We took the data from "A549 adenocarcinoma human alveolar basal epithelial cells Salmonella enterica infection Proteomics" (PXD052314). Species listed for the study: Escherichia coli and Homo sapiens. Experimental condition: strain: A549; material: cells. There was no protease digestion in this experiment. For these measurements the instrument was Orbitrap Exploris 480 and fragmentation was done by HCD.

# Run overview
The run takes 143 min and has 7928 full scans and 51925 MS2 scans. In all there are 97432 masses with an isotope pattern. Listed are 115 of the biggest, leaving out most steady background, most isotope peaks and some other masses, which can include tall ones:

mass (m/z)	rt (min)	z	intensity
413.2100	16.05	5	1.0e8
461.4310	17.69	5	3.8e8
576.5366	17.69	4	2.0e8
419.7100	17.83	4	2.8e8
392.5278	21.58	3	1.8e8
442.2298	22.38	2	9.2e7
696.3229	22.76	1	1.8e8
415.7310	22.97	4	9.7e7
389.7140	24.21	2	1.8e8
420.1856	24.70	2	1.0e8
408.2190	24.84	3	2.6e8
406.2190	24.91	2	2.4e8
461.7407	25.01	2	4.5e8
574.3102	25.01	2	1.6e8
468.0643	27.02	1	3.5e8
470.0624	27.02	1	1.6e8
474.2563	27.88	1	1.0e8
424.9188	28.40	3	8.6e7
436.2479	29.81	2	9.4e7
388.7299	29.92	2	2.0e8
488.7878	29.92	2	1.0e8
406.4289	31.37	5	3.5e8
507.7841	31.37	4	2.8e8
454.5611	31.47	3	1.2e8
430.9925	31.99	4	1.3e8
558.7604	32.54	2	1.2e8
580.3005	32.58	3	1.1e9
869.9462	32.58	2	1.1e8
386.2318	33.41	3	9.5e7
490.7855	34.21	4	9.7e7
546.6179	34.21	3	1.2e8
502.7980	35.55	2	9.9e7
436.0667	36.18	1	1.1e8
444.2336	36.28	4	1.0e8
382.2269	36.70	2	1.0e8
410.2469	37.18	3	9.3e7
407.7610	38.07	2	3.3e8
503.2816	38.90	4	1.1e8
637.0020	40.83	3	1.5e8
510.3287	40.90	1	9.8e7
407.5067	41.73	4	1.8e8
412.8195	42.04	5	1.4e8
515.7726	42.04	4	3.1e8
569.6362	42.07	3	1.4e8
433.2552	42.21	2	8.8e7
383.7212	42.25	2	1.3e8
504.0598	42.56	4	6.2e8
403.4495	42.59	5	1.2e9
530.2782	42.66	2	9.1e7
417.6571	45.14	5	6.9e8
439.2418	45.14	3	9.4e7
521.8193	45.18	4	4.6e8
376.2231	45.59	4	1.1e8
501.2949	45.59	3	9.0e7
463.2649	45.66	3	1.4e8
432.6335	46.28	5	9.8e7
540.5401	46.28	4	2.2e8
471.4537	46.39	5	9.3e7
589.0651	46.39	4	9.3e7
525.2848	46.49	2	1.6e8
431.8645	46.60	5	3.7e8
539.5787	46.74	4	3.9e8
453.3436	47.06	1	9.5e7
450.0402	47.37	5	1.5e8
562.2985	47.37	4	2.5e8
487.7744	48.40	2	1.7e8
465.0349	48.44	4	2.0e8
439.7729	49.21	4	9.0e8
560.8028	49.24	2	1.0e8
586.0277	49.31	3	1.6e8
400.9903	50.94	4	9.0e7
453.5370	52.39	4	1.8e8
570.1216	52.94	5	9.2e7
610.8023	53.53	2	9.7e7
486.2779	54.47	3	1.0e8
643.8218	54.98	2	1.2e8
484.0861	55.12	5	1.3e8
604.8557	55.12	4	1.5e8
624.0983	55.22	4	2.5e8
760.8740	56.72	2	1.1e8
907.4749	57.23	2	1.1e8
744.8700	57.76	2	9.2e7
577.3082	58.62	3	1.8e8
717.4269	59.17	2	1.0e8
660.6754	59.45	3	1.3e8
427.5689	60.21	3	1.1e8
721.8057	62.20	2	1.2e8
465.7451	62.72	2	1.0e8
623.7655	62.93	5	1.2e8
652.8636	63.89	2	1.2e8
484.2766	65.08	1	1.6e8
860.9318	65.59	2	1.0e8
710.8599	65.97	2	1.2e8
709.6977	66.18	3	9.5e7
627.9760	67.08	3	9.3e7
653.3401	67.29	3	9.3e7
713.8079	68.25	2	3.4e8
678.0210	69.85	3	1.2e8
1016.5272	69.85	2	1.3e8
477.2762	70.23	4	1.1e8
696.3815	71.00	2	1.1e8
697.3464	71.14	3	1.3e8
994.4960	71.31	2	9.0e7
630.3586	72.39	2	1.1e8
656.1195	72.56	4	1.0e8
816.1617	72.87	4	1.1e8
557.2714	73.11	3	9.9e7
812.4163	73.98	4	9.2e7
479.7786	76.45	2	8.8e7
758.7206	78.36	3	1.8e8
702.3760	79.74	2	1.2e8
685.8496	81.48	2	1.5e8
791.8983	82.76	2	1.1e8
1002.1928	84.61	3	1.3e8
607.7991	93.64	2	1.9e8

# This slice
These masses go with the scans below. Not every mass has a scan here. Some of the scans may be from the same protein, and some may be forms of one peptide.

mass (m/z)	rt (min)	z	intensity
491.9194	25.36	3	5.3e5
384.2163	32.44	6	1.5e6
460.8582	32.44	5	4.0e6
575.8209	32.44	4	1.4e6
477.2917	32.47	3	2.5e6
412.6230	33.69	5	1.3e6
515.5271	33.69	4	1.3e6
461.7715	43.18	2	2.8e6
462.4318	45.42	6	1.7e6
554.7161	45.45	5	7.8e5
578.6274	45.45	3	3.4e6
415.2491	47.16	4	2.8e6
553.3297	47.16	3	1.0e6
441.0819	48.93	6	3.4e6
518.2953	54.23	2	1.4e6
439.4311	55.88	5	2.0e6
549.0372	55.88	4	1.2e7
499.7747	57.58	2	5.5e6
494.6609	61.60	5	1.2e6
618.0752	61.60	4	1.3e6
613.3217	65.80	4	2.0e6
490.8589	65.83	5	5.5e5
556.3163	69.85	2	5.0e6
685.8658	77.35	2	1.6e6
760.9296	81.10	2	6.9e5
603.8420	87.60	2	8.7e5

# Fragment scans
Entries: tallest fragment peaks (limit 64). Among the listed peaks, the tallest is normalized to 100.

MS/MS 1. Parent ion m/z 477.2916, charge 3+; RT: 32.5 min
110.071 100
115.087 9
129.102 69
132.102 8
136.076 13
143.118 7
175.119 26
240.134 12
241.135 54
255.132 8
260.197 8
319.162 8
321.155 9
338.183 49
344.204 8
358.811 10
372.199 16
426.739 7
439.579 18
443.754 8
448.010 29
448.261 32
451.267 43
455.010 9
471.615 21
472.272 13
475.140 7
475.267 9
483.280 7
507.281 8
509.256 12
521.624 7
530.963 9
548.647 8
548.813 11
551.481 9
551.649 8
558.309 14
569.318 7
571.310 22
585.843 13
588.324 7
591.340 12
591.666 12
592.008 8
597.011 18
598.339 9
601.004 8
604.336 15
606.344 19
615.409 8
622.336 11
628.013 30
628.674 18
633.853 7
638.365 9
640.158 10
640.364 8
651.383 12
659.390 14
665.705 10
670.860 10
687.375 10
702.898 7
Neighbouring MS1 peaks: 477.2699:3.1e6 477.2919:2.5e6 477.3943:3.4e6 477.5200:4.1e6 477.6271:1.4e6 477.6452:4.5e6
Putative IDs:
1) KKEETAKLIEKL 0.90
Annotated peaks:
- y1, 132.102
- y2, 260.197
- y5, 615.409
- y11++, 651.383
- b2++, 129.102
- b6, 687.375
- b10++, 585.843
- precursor-NH3+++, 471.615

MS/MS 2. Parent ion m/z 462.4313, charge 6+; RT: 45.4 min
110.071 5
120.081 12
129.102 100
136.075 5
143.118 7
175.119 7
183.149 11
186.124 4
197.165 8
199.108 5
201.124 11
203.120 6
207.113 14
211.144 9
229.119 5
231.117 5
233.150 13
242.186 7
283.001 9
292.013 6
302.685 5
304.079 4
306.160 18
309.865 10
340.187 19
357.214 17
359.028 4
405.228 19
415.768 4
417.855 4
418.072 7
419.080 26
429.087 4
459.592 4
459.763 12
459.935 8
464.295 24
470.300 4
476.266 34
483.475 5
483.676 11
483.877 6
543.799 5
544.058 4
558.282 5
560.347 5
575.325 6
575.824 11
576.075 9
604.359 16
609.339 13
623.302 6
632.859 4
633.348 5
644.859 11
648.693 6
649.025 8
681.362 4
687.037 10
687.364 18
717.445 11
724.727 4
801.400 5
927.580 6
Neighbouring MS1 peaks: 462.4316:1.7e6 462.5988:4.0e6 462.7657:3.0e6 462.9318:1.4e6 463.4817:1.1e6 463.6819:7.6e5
Putative IDs:
1) KLDIKLDSEDKDKEGKPLLKAVMR 0.99
Annotated peaks:
- y1, 175.119
- y2, 306.160
- y3, 405.228
- y3++, 203.120
- y4, 476.266
- y5, 604.359
- y5++, 302.685
- y6, 717.445
- y7++, 415.768
- y8, 927.580
- y8++, 464.295
- y8+++, 309.865
- y17+++, 648.693
- y18+++, 687.037
- y19+++, 724.727
- b2, 242.186
- b3, 357.214
- b4, 470.300
- b3-NH3, 340.187
- precursor-NH3^6, 459.592
- precursor-NH3^6 iso1, 459.763
- y17+++ iso1, 649.025

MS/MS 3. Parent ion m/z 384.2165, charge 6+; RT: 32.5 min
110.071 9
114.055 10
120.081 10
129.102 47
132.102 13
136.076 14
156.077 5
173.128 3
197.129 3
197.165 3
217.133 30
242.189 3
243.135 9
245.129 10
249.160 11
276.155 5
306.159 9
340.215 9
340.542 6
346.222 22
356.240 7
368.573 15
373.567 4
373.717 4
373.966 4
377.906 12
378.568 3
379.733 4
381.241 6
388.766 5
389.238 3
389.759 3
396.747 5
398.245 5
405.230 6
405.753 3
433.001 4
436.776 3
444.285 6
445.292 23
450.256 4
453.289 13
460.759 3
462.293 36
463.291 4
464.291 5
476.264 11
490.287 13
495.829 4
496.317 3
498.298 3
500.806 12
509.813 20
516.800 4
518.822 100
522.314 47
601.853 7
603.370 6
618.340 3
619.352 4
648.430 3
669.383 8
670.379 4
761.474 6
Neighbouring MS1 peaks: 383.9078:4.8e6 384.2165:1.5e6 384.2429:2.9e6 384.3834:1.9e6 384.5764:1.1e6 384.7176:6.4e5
Relative to scan 2, this peptide measures about 469.29 Da lighter. The peaks in common include scan 2's b2, y2, y3, y4 and y8++.
Putative IDs:
1) KLDSEDKDKEGKPLLKAVMR 0.90
Annotated peaks:
- y2, 306.159
- y3, 405.230
- y4, 476.264
- y8++, 464.291
- b2, 242.189

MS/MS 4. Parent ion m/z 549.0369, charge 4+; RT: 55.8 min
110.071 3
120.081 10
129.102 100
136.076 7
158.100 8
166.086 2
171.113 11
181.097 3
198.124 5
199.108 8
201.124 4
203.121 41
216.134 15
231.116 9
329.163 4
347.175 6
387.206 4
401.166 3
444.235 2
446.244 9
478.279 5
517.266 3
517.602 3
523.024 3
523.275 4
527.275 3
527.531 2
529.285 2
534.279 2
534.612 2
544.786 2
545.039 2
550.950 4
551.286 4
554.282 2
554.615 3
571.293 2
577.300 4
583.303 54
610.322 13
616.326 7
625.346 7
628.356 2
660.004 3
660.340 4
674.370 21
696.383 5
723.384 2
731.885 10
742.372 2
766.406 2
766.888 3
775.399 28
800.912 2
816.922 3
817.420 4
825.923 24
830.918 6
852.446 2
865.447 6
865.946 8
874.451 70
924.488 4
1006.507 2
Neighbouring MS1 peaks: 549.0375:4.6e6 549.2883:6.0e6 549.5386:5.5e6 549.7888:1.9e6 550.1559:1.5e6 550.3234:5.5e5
Putative IDs:
1) SKMVPTSDKGRFYAFGRVF 0.99
Annotated peaks:
- y1, 166.086
- y4, 478.279
- y5, 625.346
- y6, 696.383
- y8, 1006.507
- y10++, 610.322
- y11++, 674.370
- y12++, 731.885
- y13++, 775.399
- y13+++, 517.266
- y14++, 825.923
- y14+++, 550.950
- y15++, 874.451
- y15+++, 583.303
- y16+++, 616.326
- y17+++, 660.004
- y18++++, 527.275
- b2, 216.134
- b3, 347.175
- b4, 446.244
- y13-NH3++, 766.888
- y14-H2O++, 816.922
- y15-H2O++, 865.447
- b2-H2O, 198.124
- b2-NH3, 199.108
- b3-H2O, 329.163
- precursor-NH3++++, 544.786
- internal-MV-CO, 203.121
- internal-MV, 231.116
- internal-PTSD, 401.166
- F immonium, 120.081
- Y immonium, 136.076
- y13+++ iso1, 517.602
- y18++++ iso1, 527.531
- precursor-NH3++++ iso1, 545.039
- y14+++ iso1, 551.286
- y17+++ iso1, 660.340
- y14-H2O++ iso1, 817.420
- y15-H2O++ iso1, 865.946

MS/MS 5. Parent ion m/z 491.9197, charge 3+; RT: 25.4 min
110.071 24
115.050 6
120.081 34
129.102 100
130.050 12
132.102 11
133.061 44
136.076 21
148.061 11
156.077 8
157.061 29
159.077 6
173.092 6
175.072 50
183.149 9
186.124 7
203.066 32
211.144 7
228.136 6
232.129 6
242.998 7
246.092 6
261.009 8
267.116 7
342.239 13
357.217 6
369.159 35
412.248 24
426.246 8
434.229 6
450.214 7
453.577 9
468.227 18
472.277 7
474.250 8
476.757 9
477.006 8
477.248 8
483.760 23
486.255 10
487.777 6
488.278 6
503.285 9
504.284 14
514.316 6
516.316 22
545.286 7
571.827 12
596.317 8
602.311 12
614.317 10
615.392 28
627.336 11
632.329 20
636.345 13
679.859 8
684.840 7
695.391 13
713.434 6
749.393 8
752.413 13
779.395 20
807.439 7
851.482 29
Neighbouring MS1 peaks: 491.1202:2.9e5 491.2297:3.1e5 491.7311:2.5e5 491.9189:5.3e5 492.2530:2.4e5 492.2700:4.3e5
Putative IDs:
1) DSEDKDKEGKPLL 0.99
Annotated peaks:
- y1, 132.102
- y3, 342.239
- y9++, 514.316
- y10++, 571.827
- y11++, 636.345
- y12++, 679.859
- y12+++, 453.577
- b2, 203.066
- y11-H2O++, 627.336
- a2, 175.072

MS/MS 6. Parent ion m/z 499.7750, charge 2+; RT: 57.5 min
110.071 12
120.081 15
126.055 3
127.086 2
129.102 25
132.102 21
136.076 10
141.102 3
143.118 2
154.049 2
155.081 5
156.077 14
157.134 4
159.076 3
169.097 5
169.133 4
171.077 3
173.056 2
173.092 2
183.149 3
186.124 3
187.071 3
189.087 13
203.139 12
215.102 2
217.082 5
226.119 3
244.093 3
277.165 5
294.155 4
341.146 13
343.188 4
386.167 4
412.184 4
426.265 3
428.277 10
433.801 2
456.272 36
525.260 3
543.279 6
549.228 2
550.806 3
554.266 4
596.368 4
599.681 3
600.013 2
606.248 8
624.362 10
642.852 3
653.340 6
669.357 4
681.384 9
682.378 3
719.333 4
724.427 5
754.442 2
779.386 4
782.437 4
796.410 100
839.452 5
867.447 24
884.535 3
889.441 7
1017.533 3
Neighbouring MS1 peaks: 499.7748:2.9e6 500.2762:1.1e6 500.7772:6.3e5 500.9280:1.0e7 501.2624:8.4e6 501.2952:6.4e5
Putative IDs:
1) RWLPAGDAL 0.99
Annotated peaks:
- y1, 132.102
- y2, 203.139
- y6, 543.279
- b2, 343.188
- b3, 456.272
- b4++, 277.165
- b5, 624.362
- b6, 681.384
- b7, 796.410
- b8, 867.447
- b7-NH3, 779.386
- a3, 428.277
- a5, 596.368
- a8, 839.452
- internal-PA-CO, 141.102
- internal-DA-CO, 159.076
- internal-PA, 169.097
- internal-GD, 173.056
- internal-DA, 187.071
- internal-PAG, 226.119
- internal-AGD, 244.093
- internal-PAGD, 341.146
- internal-PAGDA, 412.184

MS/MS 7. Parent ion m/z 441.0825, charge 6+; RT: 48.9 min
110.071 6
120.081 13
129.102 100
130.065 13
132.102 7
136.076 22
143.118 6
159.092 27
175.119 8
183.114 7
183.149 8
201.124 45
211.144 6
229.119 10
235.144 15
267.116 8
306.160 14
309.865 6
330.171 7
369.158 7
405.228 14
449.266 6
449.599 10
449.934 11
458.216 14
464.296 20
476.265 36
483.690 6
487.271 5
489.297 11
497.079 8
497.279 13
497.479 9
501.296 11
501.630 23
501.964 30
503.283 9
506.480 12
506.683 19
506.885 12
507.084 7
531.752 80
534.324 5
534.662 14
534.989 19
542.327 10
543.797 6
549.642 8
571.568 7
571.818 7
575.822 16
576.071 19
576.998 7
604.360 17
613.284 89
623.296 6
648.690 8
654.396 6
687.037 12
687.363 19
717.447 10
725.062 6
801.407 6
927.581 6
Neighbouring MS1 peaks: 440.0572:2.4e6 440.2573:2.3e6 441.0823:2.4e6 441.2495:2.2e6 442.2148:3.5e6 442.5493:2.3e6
Against scan 2, this peptide measures about 128.09 Da lighter. Shared peaks include scan 2's y4, y5, y6, y8, y8++, y8+++, y17+++ and y18+++. Moved by the same mass: scan 2's b3 to 229.119 (b2 here).
Putative IDs:
1) LDIKLDSEDKDKEGKPLLKAVMR 0.90
Annotated peaks:
- y1, 175.119
- y2, 306.160
- y3, 405.228
- y4, 476.265
- y5, 604.360
- y6, 717.447
- y8, 927.581
- y8++, 464.296
- y8+++, 309.865
- y17+++, 648.690
- y18+++, 687.037
- b2, 229.119
- a2, 201.124

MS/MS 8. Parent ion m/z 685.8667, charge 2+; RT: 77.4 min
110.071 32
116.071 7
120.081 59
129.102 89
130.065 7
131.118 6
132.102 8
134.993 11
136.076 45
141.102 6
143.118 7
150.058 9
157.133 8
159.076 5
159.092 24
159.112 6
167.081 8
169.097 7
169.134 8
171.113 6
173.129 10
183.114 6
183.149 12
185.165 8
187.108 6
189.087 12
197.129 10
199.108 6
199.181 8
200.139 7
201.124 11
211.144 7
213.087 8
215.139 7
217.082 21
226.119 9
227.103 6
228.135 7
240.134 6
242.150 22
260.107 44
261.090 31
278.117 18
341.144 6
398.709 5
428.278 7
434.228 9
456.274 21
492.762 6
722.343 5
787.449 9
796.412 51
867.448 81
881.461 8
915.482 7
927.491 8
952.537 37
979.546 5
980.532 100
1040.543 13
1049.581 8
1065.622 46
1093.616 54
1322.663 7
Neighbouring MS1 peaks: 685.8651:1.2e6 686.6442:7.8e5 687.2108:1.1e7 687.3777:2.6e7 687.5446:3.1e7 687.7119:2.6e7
Relative to scan 6, this peptide measures about 372.18 Da heavier. Shared peaks include scan 6's b3, b7 and b8.
Putative IDs:
1) RWLPAGDALLQM 0.99
Annotated peaks:
- y1, 150.058
- y2, 278.117
- b3, 456.274
- b7, 796.412
- b7++, 398.709
- b8, 867.448
- b8++, 434.228
- b9, 980.532
- b10, 1093.616
- y2-H2O, 260.107
- y2-NH3, 261.090
- a3, 428.278
- a9, 952.537
- a10, 1065.622
- internal-PAG, 226.119
- internal-PAGD, 341.144
- W immonium, 159.092

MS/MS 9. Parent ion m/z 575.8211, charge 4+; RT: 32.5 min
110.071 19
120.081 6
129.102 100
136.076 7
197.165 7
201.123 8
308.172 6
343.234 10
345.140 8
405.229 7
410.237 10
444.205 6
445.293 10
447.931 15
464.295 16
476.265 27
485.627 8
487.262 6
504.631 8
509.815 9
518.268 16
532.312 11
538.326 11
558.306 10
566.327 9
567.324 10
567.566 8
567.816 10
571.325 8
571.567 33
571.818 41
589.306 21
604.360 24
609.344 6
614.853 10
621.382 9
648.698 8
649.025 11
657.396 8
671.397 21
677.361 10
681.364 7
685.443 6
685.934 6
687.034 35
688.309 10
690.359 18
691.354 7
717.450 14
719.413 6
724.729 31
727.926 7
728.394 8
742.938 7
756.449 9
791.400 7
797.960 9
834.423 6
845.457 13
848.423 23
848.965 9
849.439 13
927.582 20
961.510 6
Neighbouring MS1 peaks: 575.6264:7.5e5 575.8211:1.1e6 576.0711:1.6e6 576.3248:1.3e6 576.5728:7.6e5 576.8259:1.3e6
The same neutral mass as scan 3, in a different charge state and at about the same time. Shared peaks include scan 3's y3, y4 and y8++.
Putative IDs:
1) KLDSEDKDKEGKPLLKAVMR 0.99
Annotated peaks:
- y3, 405.229
- y4, 476.265
- y5, 604.360
- y6, 717.450
- y8, 927.582
- y8++, 464.295
- y11++, 621.382
- y13++, 742.938
- y14+++, 538.326
- y17+++, 648.698
- y18+++, 687.034
- y19+++, 724.729
- b6, 688.309
- b15++, 848.965
- precursor-H2O++++, 571.325
- precursor-NH3++++, 571.567
- precursor-NH3++++ iso1, 571.818

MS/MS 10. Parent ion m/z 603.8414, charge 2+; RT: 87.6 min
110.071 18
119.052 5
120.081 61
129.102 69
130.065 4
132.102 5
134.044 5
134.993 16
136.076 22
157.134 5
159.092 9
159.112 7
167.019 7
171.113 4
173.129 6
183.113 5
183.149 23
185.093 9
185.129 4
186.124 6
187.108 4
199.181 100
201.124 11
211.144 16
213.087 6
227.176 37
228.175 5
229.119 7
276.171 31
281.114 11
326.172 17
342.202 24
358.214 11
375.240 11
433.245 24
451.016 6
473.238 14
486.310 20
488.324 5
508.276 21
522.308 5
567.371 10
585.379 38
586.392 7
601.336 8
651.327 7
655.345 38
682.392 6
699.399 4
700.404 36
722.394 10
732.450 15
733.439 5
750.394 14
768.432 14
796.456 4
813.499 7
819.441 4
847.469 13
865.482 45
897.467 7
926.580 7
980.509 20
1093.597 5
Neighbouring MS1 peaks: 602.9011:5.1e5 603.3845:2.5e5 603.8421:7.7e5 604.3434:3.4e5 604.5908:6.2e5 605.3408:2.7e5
Putative IDs:
1) ILDPIFKVFD 0.99
Annotated peaks:
- y1, 134.044
- y2, 281.114
- y4, 508.276
- y5, 655.345
- y6, 768.432
- y7, 865.482
- y7++, 433.245
- y8, 980.509
- y9, 1093.597
- b2, 227.176
- b3, 342.202
- b8, 926.580
- y7-H2O, 847.469
- a2, 199.181
- internal-PI-CO, 183.149
- internal-DP-CO, 185.093
- internal-LD-CO, 201.124
- internal-PI, 211.144
- internal-DP, 213.087
- internal-LD, 229.119
- internal-FK, 276.171
- internal-LDP, 326.172
- internal-PIF, 358.214
- internal-FKV, 375.240
- internal-DPIF, 473.238
- internal-PIFK, 486.310
- internal-IFKV, 488.324
- internal-FKVF, 522.308
- internal-PIFKV, 585.379
- internal-PIFKVF, 732.450
- F immonium, 120.081

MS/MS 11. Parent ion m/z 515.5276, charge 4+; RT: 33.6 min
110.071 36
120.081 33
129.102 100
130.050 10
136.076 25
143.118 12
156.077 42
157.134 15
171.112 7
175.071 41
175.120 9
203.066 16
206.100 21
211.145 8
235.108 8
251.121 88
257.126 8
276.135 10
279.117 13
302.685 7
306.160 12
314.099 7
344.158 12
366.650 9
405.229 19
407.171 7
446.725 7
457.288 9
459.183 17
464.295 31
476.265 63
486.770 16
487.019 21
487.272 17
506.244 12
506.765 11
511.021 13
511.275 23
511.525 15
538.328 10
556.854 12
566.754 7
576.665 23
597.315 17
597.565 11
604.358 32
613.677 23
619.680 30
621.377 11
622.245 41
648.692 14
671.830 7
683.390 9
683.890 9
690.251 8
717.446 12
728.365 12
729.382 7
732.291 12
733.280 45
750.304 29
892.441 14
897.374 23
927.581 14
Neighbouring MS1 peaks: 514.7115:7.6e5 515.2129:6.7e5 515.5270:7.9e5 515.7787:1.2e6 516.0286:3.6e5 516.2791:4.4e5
Compared with scan 9, this peptide measures about 241.17 Da lighter. Shared peaks include scan 9's y4, y5, y6, y8, y8++, y11++, y14+++ and y17+++. Shifted by that mass, divided by the ion's charge: that scan's b15++ to 728.365 (b13++ here).
Putative IDs:
1) DSEDKDKEGKPLLKAVMR 0.99
Annotated peaks:
- y1, 175.120
- y2, 306.160
- y3, 405.229
- y4, 476.265
- y5, 604.358
- y5++, 302.685
- y6, 717.446
- y8, 927.581
- y8++, 464.295
- y10++, 556.854
- y11++, 621.377
- y12+++, 457.288
- y14+++, 538.328
- y15+++, 576.665
- y16+++, 619.680
- y17+++, 648.692
- y17++++, 486.770
- b2, 203.066
- b6, 690.251
- b10++, 566.754
- b12++, 671.830
- b13++, 728.365
- b3-H2O, 314.099
- b5-H2O++, 279.117
- a2, 175.071
- precursor-H2O++++, 511.021
- precursor-NH3++++, 511.275
- y17++++ iso1, 487.019
- y17++++ iso2, 487.272
- precursor-NH3++++ iso1, 511.525
Probably co-isolated: MFQYDSTH (2+), giving y1 156.077, y2 257.126, y3 344.158, y4 459.183, y5 622.245, y6 750.304, y7 897.374

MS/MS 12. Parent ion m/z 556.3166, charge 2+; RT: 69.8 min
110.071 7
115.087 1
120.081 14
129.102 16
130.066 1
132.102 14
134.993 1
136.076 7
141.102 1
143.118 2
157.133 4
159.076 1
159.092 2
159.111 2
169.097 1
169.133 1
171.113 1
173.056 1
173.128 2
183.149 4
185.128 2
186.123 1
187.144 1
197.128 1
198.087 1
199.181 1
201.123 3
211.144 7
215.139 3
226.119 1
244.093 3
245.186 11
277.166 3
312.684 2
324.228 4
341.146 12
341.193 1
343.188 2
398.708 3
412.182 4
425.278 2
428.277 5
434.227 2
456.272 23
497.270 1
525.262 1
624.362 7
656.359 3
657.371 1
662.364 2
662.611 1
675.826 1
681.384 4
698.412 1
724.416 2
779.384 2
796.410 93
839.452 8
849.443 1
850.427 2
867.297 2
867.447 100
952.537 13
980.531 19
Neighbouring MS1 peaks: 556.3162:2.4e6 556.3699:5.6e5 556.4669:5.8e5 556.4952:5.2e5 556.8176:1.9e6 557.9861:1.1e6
Against scan 6, the neutral mass is about 113.08 Da heavier. The peaks in common include that scan's b2, b3, b5, b6, b7, b8 and y1. Moved by the same mass: that scan's y6 to 656.359 (y7 here).
Putative IDs:
1) RWLPAGDALL 0.99
Annotated peaks:
- y1, 132.102
- y2, 245.186
- y7, 656.359
- b2, 343.188
- b3, 456.272
- b5, 624.362
- b5++, 312.684
- b6, 681.384
- b6++, 341.193
- b7, 796.410
- b7++, 398.708
- b8, 867.447
- b8++, 434.227
- b9, 980.531
- b7-NH3, 779.384
- b8-H2O, 849.443
- b8-NH3, 850.427
- a3, 428.277
- a8, 839.452
- a9, 952.537
- internal-PA-CO, 141.102
- internal-AL-CO, 157.133
- internal-PA, 169.097
- internal-GD, 173.056
- internal-LP-CO, 183.149
- internal-AL, 185.128
- internal-LP, 211.144
- internal-PAG, 226.119
- internal-AGD, 244.093
- internal-PAGD, 341.146
- internal-PAGDA, 412.182
- W immonium, 159.092

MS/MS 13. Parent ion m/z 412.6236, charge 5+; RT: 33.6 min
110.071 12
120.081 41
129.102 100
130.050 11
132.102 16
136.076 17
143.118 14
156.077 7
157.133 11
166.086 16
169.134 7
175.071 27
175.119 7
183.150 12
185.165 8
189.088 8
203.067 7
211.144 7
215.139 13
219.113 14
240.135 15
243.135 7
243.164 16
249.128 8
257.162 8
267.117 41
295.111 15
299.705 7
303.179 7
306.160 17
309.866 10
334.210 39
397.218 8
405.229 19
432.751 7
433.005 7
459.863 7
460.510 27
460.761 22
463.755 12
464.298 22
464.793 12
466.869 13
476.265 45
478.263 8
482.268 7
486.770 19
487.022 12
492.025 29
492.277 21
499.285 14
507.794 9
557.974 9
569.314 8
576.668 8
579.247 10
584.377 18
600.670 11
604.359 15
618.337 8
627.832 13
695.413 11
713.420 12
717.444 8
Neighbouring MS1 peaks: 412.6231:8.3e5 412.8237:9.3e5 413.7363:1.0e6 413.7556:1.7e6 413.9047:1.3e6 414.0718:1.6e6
Same neutral mass as scan 11, in a different charge state and at about the same time. Shared peaks include scan 11's y1, y2, y3, y4, y5, y6, y8++ and y15+++.
Putative IDs:
1) DSEDKDKEGKPLLKAVMR 0.99
Annotated peaks:
- y1, 175.119
- y2, 306.160
- y3, 405.229
- y4, 476.265
- y5, 604.359
- y6, 717.444
- y8++, 464.298
- y8+++, 309.866
- y15+++, 576.668
- b2, 203.067
- a2, 175.071

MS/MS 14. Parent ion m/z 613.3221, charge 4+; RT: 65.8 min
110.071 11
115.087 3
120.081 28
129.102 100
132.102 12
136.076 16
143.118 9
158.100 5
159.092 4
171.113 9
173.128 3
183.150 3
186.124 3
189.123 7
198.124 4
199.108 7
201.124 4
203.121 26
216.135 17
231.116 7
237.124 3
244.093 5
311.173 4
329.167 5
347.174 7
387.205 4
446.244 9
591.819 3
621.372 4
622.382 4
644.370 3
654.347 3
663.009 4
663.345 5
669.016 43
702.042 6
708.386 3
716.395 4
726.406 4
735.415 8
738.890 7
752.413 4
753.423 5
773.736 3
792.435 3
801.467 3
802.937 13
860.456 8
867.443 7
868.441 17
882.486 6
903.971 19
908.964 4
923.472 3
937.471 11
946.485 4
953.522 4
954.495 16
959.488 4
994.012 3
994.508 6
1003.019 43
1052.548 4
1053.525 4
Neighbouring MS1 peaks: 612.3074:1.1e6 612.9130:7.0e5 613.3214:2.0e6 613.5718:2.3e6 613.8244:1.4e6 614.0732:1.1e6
Relative to scan 4, the neutral mass is about 257.14 Da heavier. The peaks in common include that scan's b2, b3 and b4. Shifted by that mass, divided by the ion's charge: scan 4's y4 to 735.415 (y7 here), y5 to 882.486 (y8 here), y6 to 953.522 (y9 here), y10++ to 738.890 (y13++ here), y11++ to 802.937 (y14++ here).
Putative IDs:
1) SKMVPTSDKGRFYAFGRVFSGL 0.99
Annotated peaks:
- y1, 132.102
- y2, 189.123
- y7, 735.415
- y8, 882.486
- y9, 953.522
- y13++, 738.890
- y14++, 802.937
- y15++, 860.456
- y16++, 903.971
- y17++, 954.495
- y18++, 1003.019
- y18+++, 669.016
- y19++, 1052.548
- y19+++, 702.042
- b2, 216.135
- b3, 347.174
- b4, 446.244
- b21+++, 773.736
- y2-H2O, 171.113
- y18-H2O++, 994.012
- y18-NH3++, 994.508
- b2-H2O, 198.124
- b2-NH3, 199.108
- b3-H2O, 329.167
- internal-KG, 186.124
- internal-MV-CO, 203.121
- internal-MV, 231.116
- F immonium, 120.081
- Y immonium, 136.076

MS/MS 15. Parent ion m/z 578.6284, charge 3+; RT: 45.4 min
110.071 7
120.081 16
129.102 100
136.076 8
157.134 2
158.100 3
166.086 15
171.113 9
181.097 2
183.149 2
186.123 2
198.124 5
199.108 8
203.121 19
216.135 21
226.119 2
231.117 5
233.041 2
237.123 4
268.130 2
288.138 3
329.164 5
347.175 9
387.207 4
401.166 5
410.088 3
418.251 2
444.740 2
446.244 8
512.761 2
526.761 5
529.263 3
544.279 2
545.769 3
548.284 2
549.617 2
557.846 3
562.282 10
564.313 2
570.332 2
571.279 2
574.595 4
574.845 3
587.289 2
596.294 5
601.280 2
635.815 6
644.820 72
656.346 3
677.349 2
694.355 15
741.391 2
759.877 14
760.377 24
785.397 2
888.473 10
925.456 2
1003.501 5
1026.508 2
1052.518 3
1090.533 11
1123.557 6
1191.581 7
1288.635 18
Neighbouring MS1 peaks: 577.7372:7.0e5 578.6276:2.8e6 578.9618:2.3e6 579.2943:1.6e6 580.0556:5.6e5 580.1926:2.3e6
Against scan 4, the neutral mass is about 459.26 Da lighter. Recurring here: scan 4's b2, b3, b4 and y1. Moved by the same mass, divided by the ion's charge: that scan's y6 to 237.123 (y2 here), y11++ to 444.740 (y7++ here), y13++ to 545.769 (y9++ here), y14++ to 596.294 (y10++ here), y15++ to 644.820 (y11++ here).
Putative IDs:
1) SKMVPTSDKGRFYAF 0.99
Annotated peaks:
- y1, 166.086
- y2, 237.123
- y6, 760.377
- y7, 888.473
- y7++, 444.740
- y8, 1003.501
- y9, 1090.533
- y9++, 545.769
- y10, 1191.581
- y10++, 596.294
- y11, 1288.635
- y11++, 644.820
- y12++, 694.355
- y13++, 759.877
- y14+++, 549.617
- b2, 216.135
- b3, 347.175
- b4, 446.244
- y10-H2O++, 587.289
- y11-H2O++, 635.815
- b2-H2O, 198.124
- b2-NH3, 199.108
- b3-H2O, 329.164
- a4, 418.251
- internal-KG, 186.123
- internal-MV-CO, 203.121
- internal-MV, 231.117
- internal-PTSD, 401.166
- internal-PTSDK, 529.263
- F immonium, 120.081
- Y immonium, 136.076

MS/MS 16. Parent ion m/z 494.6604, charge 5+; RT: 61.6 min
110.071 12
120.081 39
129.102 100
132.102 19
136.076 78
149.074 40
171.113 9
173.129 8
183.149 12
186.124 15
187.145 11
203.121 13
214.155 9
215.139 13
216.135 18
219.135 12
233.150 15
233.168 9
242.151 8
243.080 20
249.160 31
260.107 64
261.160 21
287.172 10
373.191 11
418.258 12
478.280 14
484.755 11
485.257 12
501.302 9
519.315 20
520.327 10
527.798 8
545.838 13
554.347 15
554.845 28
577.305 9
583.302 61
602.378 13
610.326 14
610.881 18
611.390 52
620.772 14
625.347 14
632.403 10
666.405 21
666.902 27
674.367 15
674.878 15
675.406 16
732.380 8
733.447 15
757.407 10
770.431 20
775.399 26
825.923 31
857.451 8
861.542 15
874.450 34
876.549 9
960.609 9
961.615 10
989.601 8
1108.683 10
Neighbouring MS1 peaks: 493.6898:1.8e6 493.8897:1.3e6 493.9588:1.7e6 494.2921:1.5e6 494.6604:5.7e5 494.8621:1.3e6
Compared with scan 4, the neutral mass is about 276.15 Da heavier. Shared peaks include that scan's y4, y5, y10++, y11++, y13++, y14++, y15++ and y15+++.
Putative IDs:
1) YISKMVPTSDKGRFYAFGRVF 0.90
Annotated peaks:
- y4, 478.280
- y5, 625.347
- y10++, 610.326
- y11++, 674.367
- y13++, 775.399
- y14++, 825.923
- y15++, 874.450
- y15+++, 583.302
- b13++, 732.380
- a2, 249.160
- F immonium, 120.081
- Y immonium, 136.076

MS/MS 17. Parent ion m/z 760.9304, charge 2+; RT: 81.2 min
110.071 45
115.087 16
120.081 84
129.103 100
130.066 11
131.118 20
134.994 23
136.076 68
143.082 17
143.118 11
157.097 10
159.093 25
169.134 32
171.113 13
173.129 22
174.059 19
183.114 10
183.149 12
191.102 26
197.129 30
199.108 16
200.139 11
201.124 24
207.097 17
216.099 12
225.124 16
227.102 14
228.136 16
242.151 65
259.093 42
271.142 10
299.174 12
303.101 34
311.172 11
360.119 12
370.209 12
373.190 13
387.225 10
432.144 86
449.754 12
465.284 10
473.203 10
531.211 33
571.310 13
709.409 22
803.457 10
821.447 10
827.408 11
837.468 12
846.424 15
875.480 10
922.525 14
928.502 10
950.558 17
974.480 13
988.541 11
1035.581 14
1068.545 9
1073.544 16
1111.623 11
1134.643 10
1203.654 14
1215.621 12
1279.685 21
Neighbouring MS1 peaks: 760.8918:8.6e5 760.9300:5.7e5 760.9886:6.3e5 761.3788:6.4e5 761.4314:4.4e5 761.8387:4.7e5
Putative IDs:
1) LQMITIHLPSPVTA 0.99
Annotated peaks:
- y2, 191.102
- y4, 387.225
- y6, 571.310
- y8, 821.447
- y10, 1035.581
- y12, 1279.685
- b2, 242.151
- b3, 373.190
- b7, 837.468
- b8, 950.558
- b10, 1134.643
- y8-H2O, 803.457
- b2-NH3, 225.124
- internal-ITIH, 465.284
- H immonium, 110.071

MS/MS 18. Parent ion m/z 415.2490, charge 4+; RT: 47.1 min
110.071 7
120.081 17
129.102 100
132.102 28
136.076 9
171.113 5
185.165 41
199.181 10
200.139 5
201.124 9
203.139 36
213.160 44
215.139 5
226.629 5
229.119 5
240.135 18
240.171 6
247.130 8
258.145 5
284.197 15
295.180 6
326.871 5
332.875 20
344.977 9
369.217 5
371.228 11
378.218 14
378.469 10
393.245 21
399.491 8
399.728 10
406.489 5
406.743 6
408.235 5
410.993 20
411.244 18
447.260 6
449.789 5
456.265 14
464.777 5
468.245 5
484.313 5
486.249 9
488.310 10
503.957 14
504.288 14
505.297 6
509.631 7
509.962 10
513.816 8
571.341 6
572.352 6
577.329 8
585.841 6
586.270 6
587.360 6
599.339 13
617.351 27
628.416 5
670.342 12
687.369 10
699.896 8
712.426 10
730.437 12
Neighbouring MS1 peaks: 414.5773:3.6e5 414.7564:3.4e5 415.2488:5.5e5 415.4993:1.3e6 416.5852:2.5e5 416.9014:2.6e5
Against scan 1, the neutral mass is about 228.11 Da heavier. Recurring here: scan 1's b2++, b6, b10++ and y1. Moved by the same mass: that scan's y2 to 488.310 (y4 here).
Putative IDs:
1) KKEETAKLIEKLDI 0.99
Annotated peaks:
- y1, 132.102
- y2, 247.130
- y4, 488.310
- y5, 617.351
- y6, 730.437
- y10++, 572.352
- b2++, 129.102
- b4++, 258.145
- b6, 687.369
- b7++, 408.235
- b8++, 464.777
- b10++, 585.841
- b13+++, 509.631
- y2-H2O, 229.119
- y5-H2O, 599.339
- y6-H2O, 712.426
- b2-NH3, 240.171
- b3-NH3, 369.217
- b6-NH3, 670.342
- b8-NH3++, 456.265
- b10-NH3++, 577.329
- precursor-NH3++++, 410.993
- internal-AK, 200.139
- internal-IEK, 371.228
- internal-KLIE, 484.313
- precursor-NH3++++ iso1, 411.244
- b13+++ iso1, 509.962

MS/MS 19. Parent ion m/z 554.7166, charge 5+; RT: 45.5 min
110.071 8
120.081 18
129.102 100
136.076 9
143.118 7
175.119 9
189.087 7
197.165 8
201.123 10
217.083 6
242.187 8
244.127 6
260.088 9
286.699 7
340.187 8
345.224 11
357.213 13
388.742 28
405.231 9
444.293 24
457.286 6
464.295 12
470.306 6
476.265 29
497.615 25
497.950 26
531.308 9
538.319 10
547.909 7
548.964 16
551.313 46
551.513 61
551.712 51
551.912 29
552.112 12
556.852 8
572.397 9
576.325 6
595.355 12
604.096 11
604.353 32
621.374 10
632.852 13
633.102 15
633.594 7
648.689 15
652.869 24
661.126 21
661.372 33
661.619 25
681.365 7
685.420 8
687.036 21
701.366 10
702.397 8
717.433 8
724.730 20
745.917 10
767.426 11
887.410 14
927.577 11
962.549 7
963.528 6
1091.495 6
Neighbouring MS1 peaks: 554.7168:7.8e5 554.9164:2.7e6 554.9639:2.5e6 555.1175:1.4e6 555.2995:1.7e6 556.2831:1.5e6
The same neutral mass as scan 2, at another charge and at about the same time. Recurring here: that scan's y4, y5, y6, y8, y8++, y17+++, y18+++ and y19+++.
Putative IDs:
1) KLDIKLDSEDKDKEGKPLLKAVMR 0.99
Annotated peaks:
- y1, 175.119
- y3, 405.231
- y4, 476.265
- y5, 604.353
- y6, 717.433
- y8, 927.577
- y8++, 464.295
- y10++, 556.852
- y11++, 621.374
- y12++, 685.420
- y12+++, 457.286
- y14+++, 538.319
- y17+++, 648.689
- y18+++, 687.036
- y19+++, 724.730
- y20+++, 767.426
- b2, 242.187
- b3, 357.213
- b4, 470.306
- y17-H2O++, 963.528
- b3-NH3, 340.187
- precursor-NH3^5, 551.313
- precursor-NH3^5 iso1, 551.513
- precursor-NH3^5 iso2, 551.712
- precursor-NH3^5 iso3, 551.912
Probably co-isolated: GDSVDKVADGFKVVAR (3+), giving b3 260.088, y3 345.224, y4 444.293, b9 887.410, y9 962.549, b11 1091.495

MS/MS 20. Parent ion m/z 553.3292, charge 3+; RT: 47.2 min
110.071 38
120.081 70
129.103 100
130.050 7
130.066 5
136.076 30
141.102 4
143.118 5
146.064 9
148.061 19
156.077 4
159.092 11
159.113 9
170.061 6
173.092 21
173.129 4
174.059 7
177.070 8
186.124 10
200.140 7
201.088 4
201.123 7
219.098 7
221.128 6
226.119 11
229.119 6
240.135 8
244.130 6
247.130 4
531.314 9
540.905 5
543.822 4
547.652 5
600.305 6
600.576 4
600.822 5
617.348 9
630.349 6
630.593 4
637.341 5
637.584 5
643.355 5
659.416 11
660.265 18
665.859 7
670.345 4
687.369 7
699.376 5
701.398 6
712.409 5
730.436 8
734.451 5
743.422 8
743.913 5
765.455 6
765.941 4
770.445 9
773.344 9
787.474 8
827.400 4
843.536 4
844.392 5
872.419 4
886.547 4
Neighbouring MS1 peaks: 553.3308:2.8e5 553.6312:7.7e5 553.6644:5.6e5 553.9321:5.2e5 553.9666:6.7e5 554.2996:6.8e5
Same neutral mass as scan 18, at another charge and at about the same time. The peaks in common include that scan's b2++, b6, y2, y5 and y6.
Putative IDs:
1) KKEETAKLIEKLDI 0.90
Annotated peaks:
- y2, 247.130
- y5, 617.348
- y6, 730.436
- y12++, 701.398
- b2++, 129.103
- b6, 687.369
- y2-H2O, 229.119
- b6-NH3, 670.345
- precursor-NH3+++, 547.652

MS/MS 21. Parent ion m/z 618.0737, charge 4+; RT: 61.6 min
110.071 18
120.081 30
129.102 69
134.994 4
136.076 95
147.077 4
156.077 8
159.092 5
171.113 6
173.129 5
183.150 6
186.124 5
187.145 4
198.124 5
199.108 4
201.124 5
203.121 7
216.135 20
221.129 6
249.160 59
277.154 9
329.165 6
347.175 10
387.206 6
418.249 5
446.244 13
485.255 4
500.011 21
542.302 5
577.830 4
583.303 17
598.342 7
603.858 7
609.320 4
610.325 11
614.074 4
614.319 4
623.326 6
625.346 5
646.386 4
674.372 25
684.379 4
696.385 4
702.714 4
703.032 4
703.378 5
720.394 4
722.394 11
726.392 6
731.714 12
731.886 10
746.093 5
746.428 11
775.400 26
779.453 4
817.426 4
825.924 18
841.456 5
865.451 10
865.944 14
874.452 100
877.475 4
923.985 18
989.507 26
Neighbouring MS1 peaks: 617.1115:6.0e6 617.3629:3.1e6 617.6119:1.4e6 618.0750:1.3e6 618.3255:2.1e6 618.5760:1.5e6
Same neutral mass as scan 16, in a different charge state and at about the same time. Shared peaks include that scan's y5, y10++, y11++, y13++, y14++, y15++ and y15+++.
Putative IDs:
1) YISKMVPTSDKGRFYAFGRVF 0.99
Annotated peaks:
- y5, 625.346
- y6, 696.385
- y10++, 610.325
- y11++, 674.372
- y12++, 731.886
- y13++, 775.400
- y14++, 825.924
- y15++, 874.452
- y15+++, 583.303
- y16++, 923.985
- y17++, 989.507
- y19+++, 731.714
- b2, 277.154
- b5, 623.326
- b6, 722.394
- y15-H2O++, 865.451
- y15-NH3++, 865.944
- a2, 249.160
- internal-PT-CO, 171.113
- internal-IS-CO, 173.129
- internal-KG, 186.124
- internal-SK-H2O, 198.124
- internal-PT, 199.108
- internal-IS, 201.124
- internal-SK, 216.135
- internal-SKM-H2O, 329.165
- internal-SKM, 347.175
- internal-SKMV, 446.244
- F immonium, 120.081
- Y immonium, 136.076

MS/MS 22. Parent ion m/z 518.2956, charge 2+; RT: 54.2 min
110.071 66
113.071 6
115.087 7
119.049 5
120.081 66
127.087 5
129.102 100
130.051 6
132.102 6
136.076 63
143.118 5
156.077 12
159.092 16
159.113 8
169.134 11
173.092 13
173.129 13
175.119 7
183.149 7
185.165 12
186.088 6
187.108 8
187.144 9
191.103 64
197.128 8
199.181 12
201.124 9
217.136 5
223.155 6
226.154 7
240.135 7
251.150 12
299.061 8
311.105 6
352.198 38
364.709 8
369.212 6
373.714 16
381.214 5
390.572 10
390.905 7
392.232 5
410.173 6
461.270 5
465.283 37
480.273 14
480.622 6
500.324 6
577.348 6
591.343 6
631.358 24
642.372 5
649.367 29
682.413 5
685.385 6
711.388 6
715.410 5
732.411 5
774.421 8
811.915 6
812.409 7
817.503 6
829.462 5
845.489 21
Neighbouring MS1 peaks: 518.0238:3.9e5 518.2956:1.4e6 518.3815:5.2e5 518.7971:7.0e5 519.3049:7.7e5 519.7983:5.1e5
Relative to scan 17, the neutral mass is about 485.27 Da lighter. The peaks in common include that scan's y2. Shifted by that mass: scan 17's b7 to 352.198 (b3 here), b8 to 465.283 (b4 here), b10 to 649.367 (b6 here).
Putative IDs:
1) TIHLPSPVTA 0.99
Annotated peaks:
- y2, 191.103
- b3, 352.198
- b4, 465.283
- b6, 649.367
- b7++, 373.714
- b8, 845.489
- y2-H2O, 173.092
- y4-H2O, 369.212
- b2-H2O, 197.128
- b6-H2O, 631.358
- b7-H2O++, 364.709
- a2, 187.144
- internal-PSPV, 381.214
- H immonium, 110.071

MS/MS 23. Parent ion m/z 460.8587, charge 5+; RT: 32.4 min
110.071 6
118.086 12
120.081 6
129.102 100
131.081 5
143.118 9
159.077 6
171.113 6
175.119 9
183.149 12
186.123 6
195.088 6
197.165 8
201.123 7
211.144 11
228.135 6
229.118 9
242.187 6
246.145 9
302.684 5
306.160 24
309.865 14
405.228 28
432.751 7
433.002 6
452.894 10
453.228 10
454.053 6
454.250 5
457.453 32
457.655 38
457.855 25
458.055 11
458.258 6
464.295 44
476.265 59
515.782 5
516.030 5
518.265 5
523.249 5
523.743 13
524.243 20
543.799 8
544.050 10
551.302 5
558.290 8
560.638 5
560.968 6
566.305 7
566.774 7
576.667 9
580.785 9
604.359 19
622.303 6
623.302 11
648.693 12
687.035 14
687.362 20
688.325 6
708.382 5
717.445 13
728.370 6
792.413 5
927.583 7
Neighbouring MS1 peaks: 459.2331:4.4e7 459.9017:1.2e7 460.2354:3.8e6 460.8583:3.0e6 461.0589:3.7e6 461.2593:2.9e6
The same neutral mass as scan 3, in a different charge state and at about the same time. Recurring here: scan 3's b2, y2, y3, y4 and y8++.
Putative IDs:
1) KLDSEDKDKEGKPLLKAVMR 0.99
Annotated peaks:
- y1, 175.119
- y2, 306.160
- y3, 405.228
- y4, 476.265
- y5, 604.359
- y5++, 302.684
- y6, 717.445
- y8, 927.583
- y8++, 464.295
- y8+++, 309.865
- y15+++, 576.667
- y17+++, 648.693
- y18+++, 687.035
- b2, 242.187
- b11++, 623.302
- b14++, 792.413
- b15+++, 566.305
- y4-H2O, 458.258
- precursor-NH3^5, 457.453
- internal-AV-CO, 143.118
- internal-AV, 171.113
- internal-PL-CO, 183.149
- internal-GK, 186.123
- internal-LD-CO, 201.123
- internal-PL, 211.144
- internal-LD, 229.118
- precursor-NH3^5 iso1, 457.655
- precursor-NH3^5 iso2, 457.855
- precursor-NH3^5 iso3, 458.055

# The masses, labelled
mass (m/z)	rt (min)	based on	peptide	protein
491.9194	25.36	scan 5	DSEDKDKEGKPLL	EEF2
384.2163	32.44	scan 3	KLDSEDKDKEGKPLLKAVMR	EEF2
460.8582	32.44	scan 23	KLDSEDKDKEGKPLLKAVMR	EEF2
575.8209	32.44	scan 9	KLDSEDKDKEGKPLLKAVMR	EEF2
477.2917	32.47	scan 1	KKEETAKLIEKL	EEF2
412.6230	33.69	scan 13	DSEDKDKEGKPLLKAVMR	EEF2
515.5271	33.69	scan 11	DSEDKDKEGKPLLKAVMR	EEF2
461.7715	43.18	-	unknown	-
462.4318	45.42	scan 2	KLDIKLDSEDKDKEGKPLLKAVMR	EEF2
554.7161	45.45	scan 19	KLDIKLDSEDKDKEGKPLLKAVMR	EEF2
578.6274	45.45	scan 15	SKMVPTSDKGRFYAF	EEF2
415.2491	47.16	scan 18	KKEETAKLIEKLDI	EEF2
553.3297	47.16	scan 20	KKEETAKLIEKLDI	EEF2
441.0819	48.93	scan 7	LDIKLDSEDKDKEGKPLLKAVMR	EEF2
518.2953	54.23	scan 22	TIHLPSPVTA	EEF2
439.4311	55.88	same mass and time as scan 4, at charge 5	SKMVPTSDKGRFYAFGRVF	EEF2
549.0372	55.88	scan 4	SKMVPTSDKGRFYAFGRVF	EEF2
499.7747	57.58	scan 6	RWLPAGDAL	EEF2
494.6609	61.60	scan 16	YISKMVPTSDKGRFYAFGRVF	EEF2
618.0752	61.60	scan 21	YISKMVPTSDKGRFYAFGRVF	EEF2
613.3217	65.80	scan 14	SKMVPTSDKGRFYAFGRVFSGL	EEF2
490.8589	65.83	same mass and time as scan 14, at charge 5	SKMVPTSDKGRFYAFGRVFSGL	EEF2
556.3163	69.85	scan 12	RWLPAGDALL	EEF2
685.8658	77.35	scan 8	RWLPAGDALLQM	EEF2
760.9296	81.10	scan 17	LQMITIHLPSPVTA	EEF2
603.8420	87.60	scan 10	ILDPIFKVFD	EEF2

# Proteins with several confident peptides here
- Scans 1, 2, 3, 4, 5, 6, 7, 8, 9, 10, 11, 12, 13, 14, 15, 16, 17, 18, 19, 20, 21, 22 and 23: 17 peptides of Elongation factor 2 (EEF2, P13639). These scans cover residues 293-302, 308-364 and 397-420 of its 858 residues.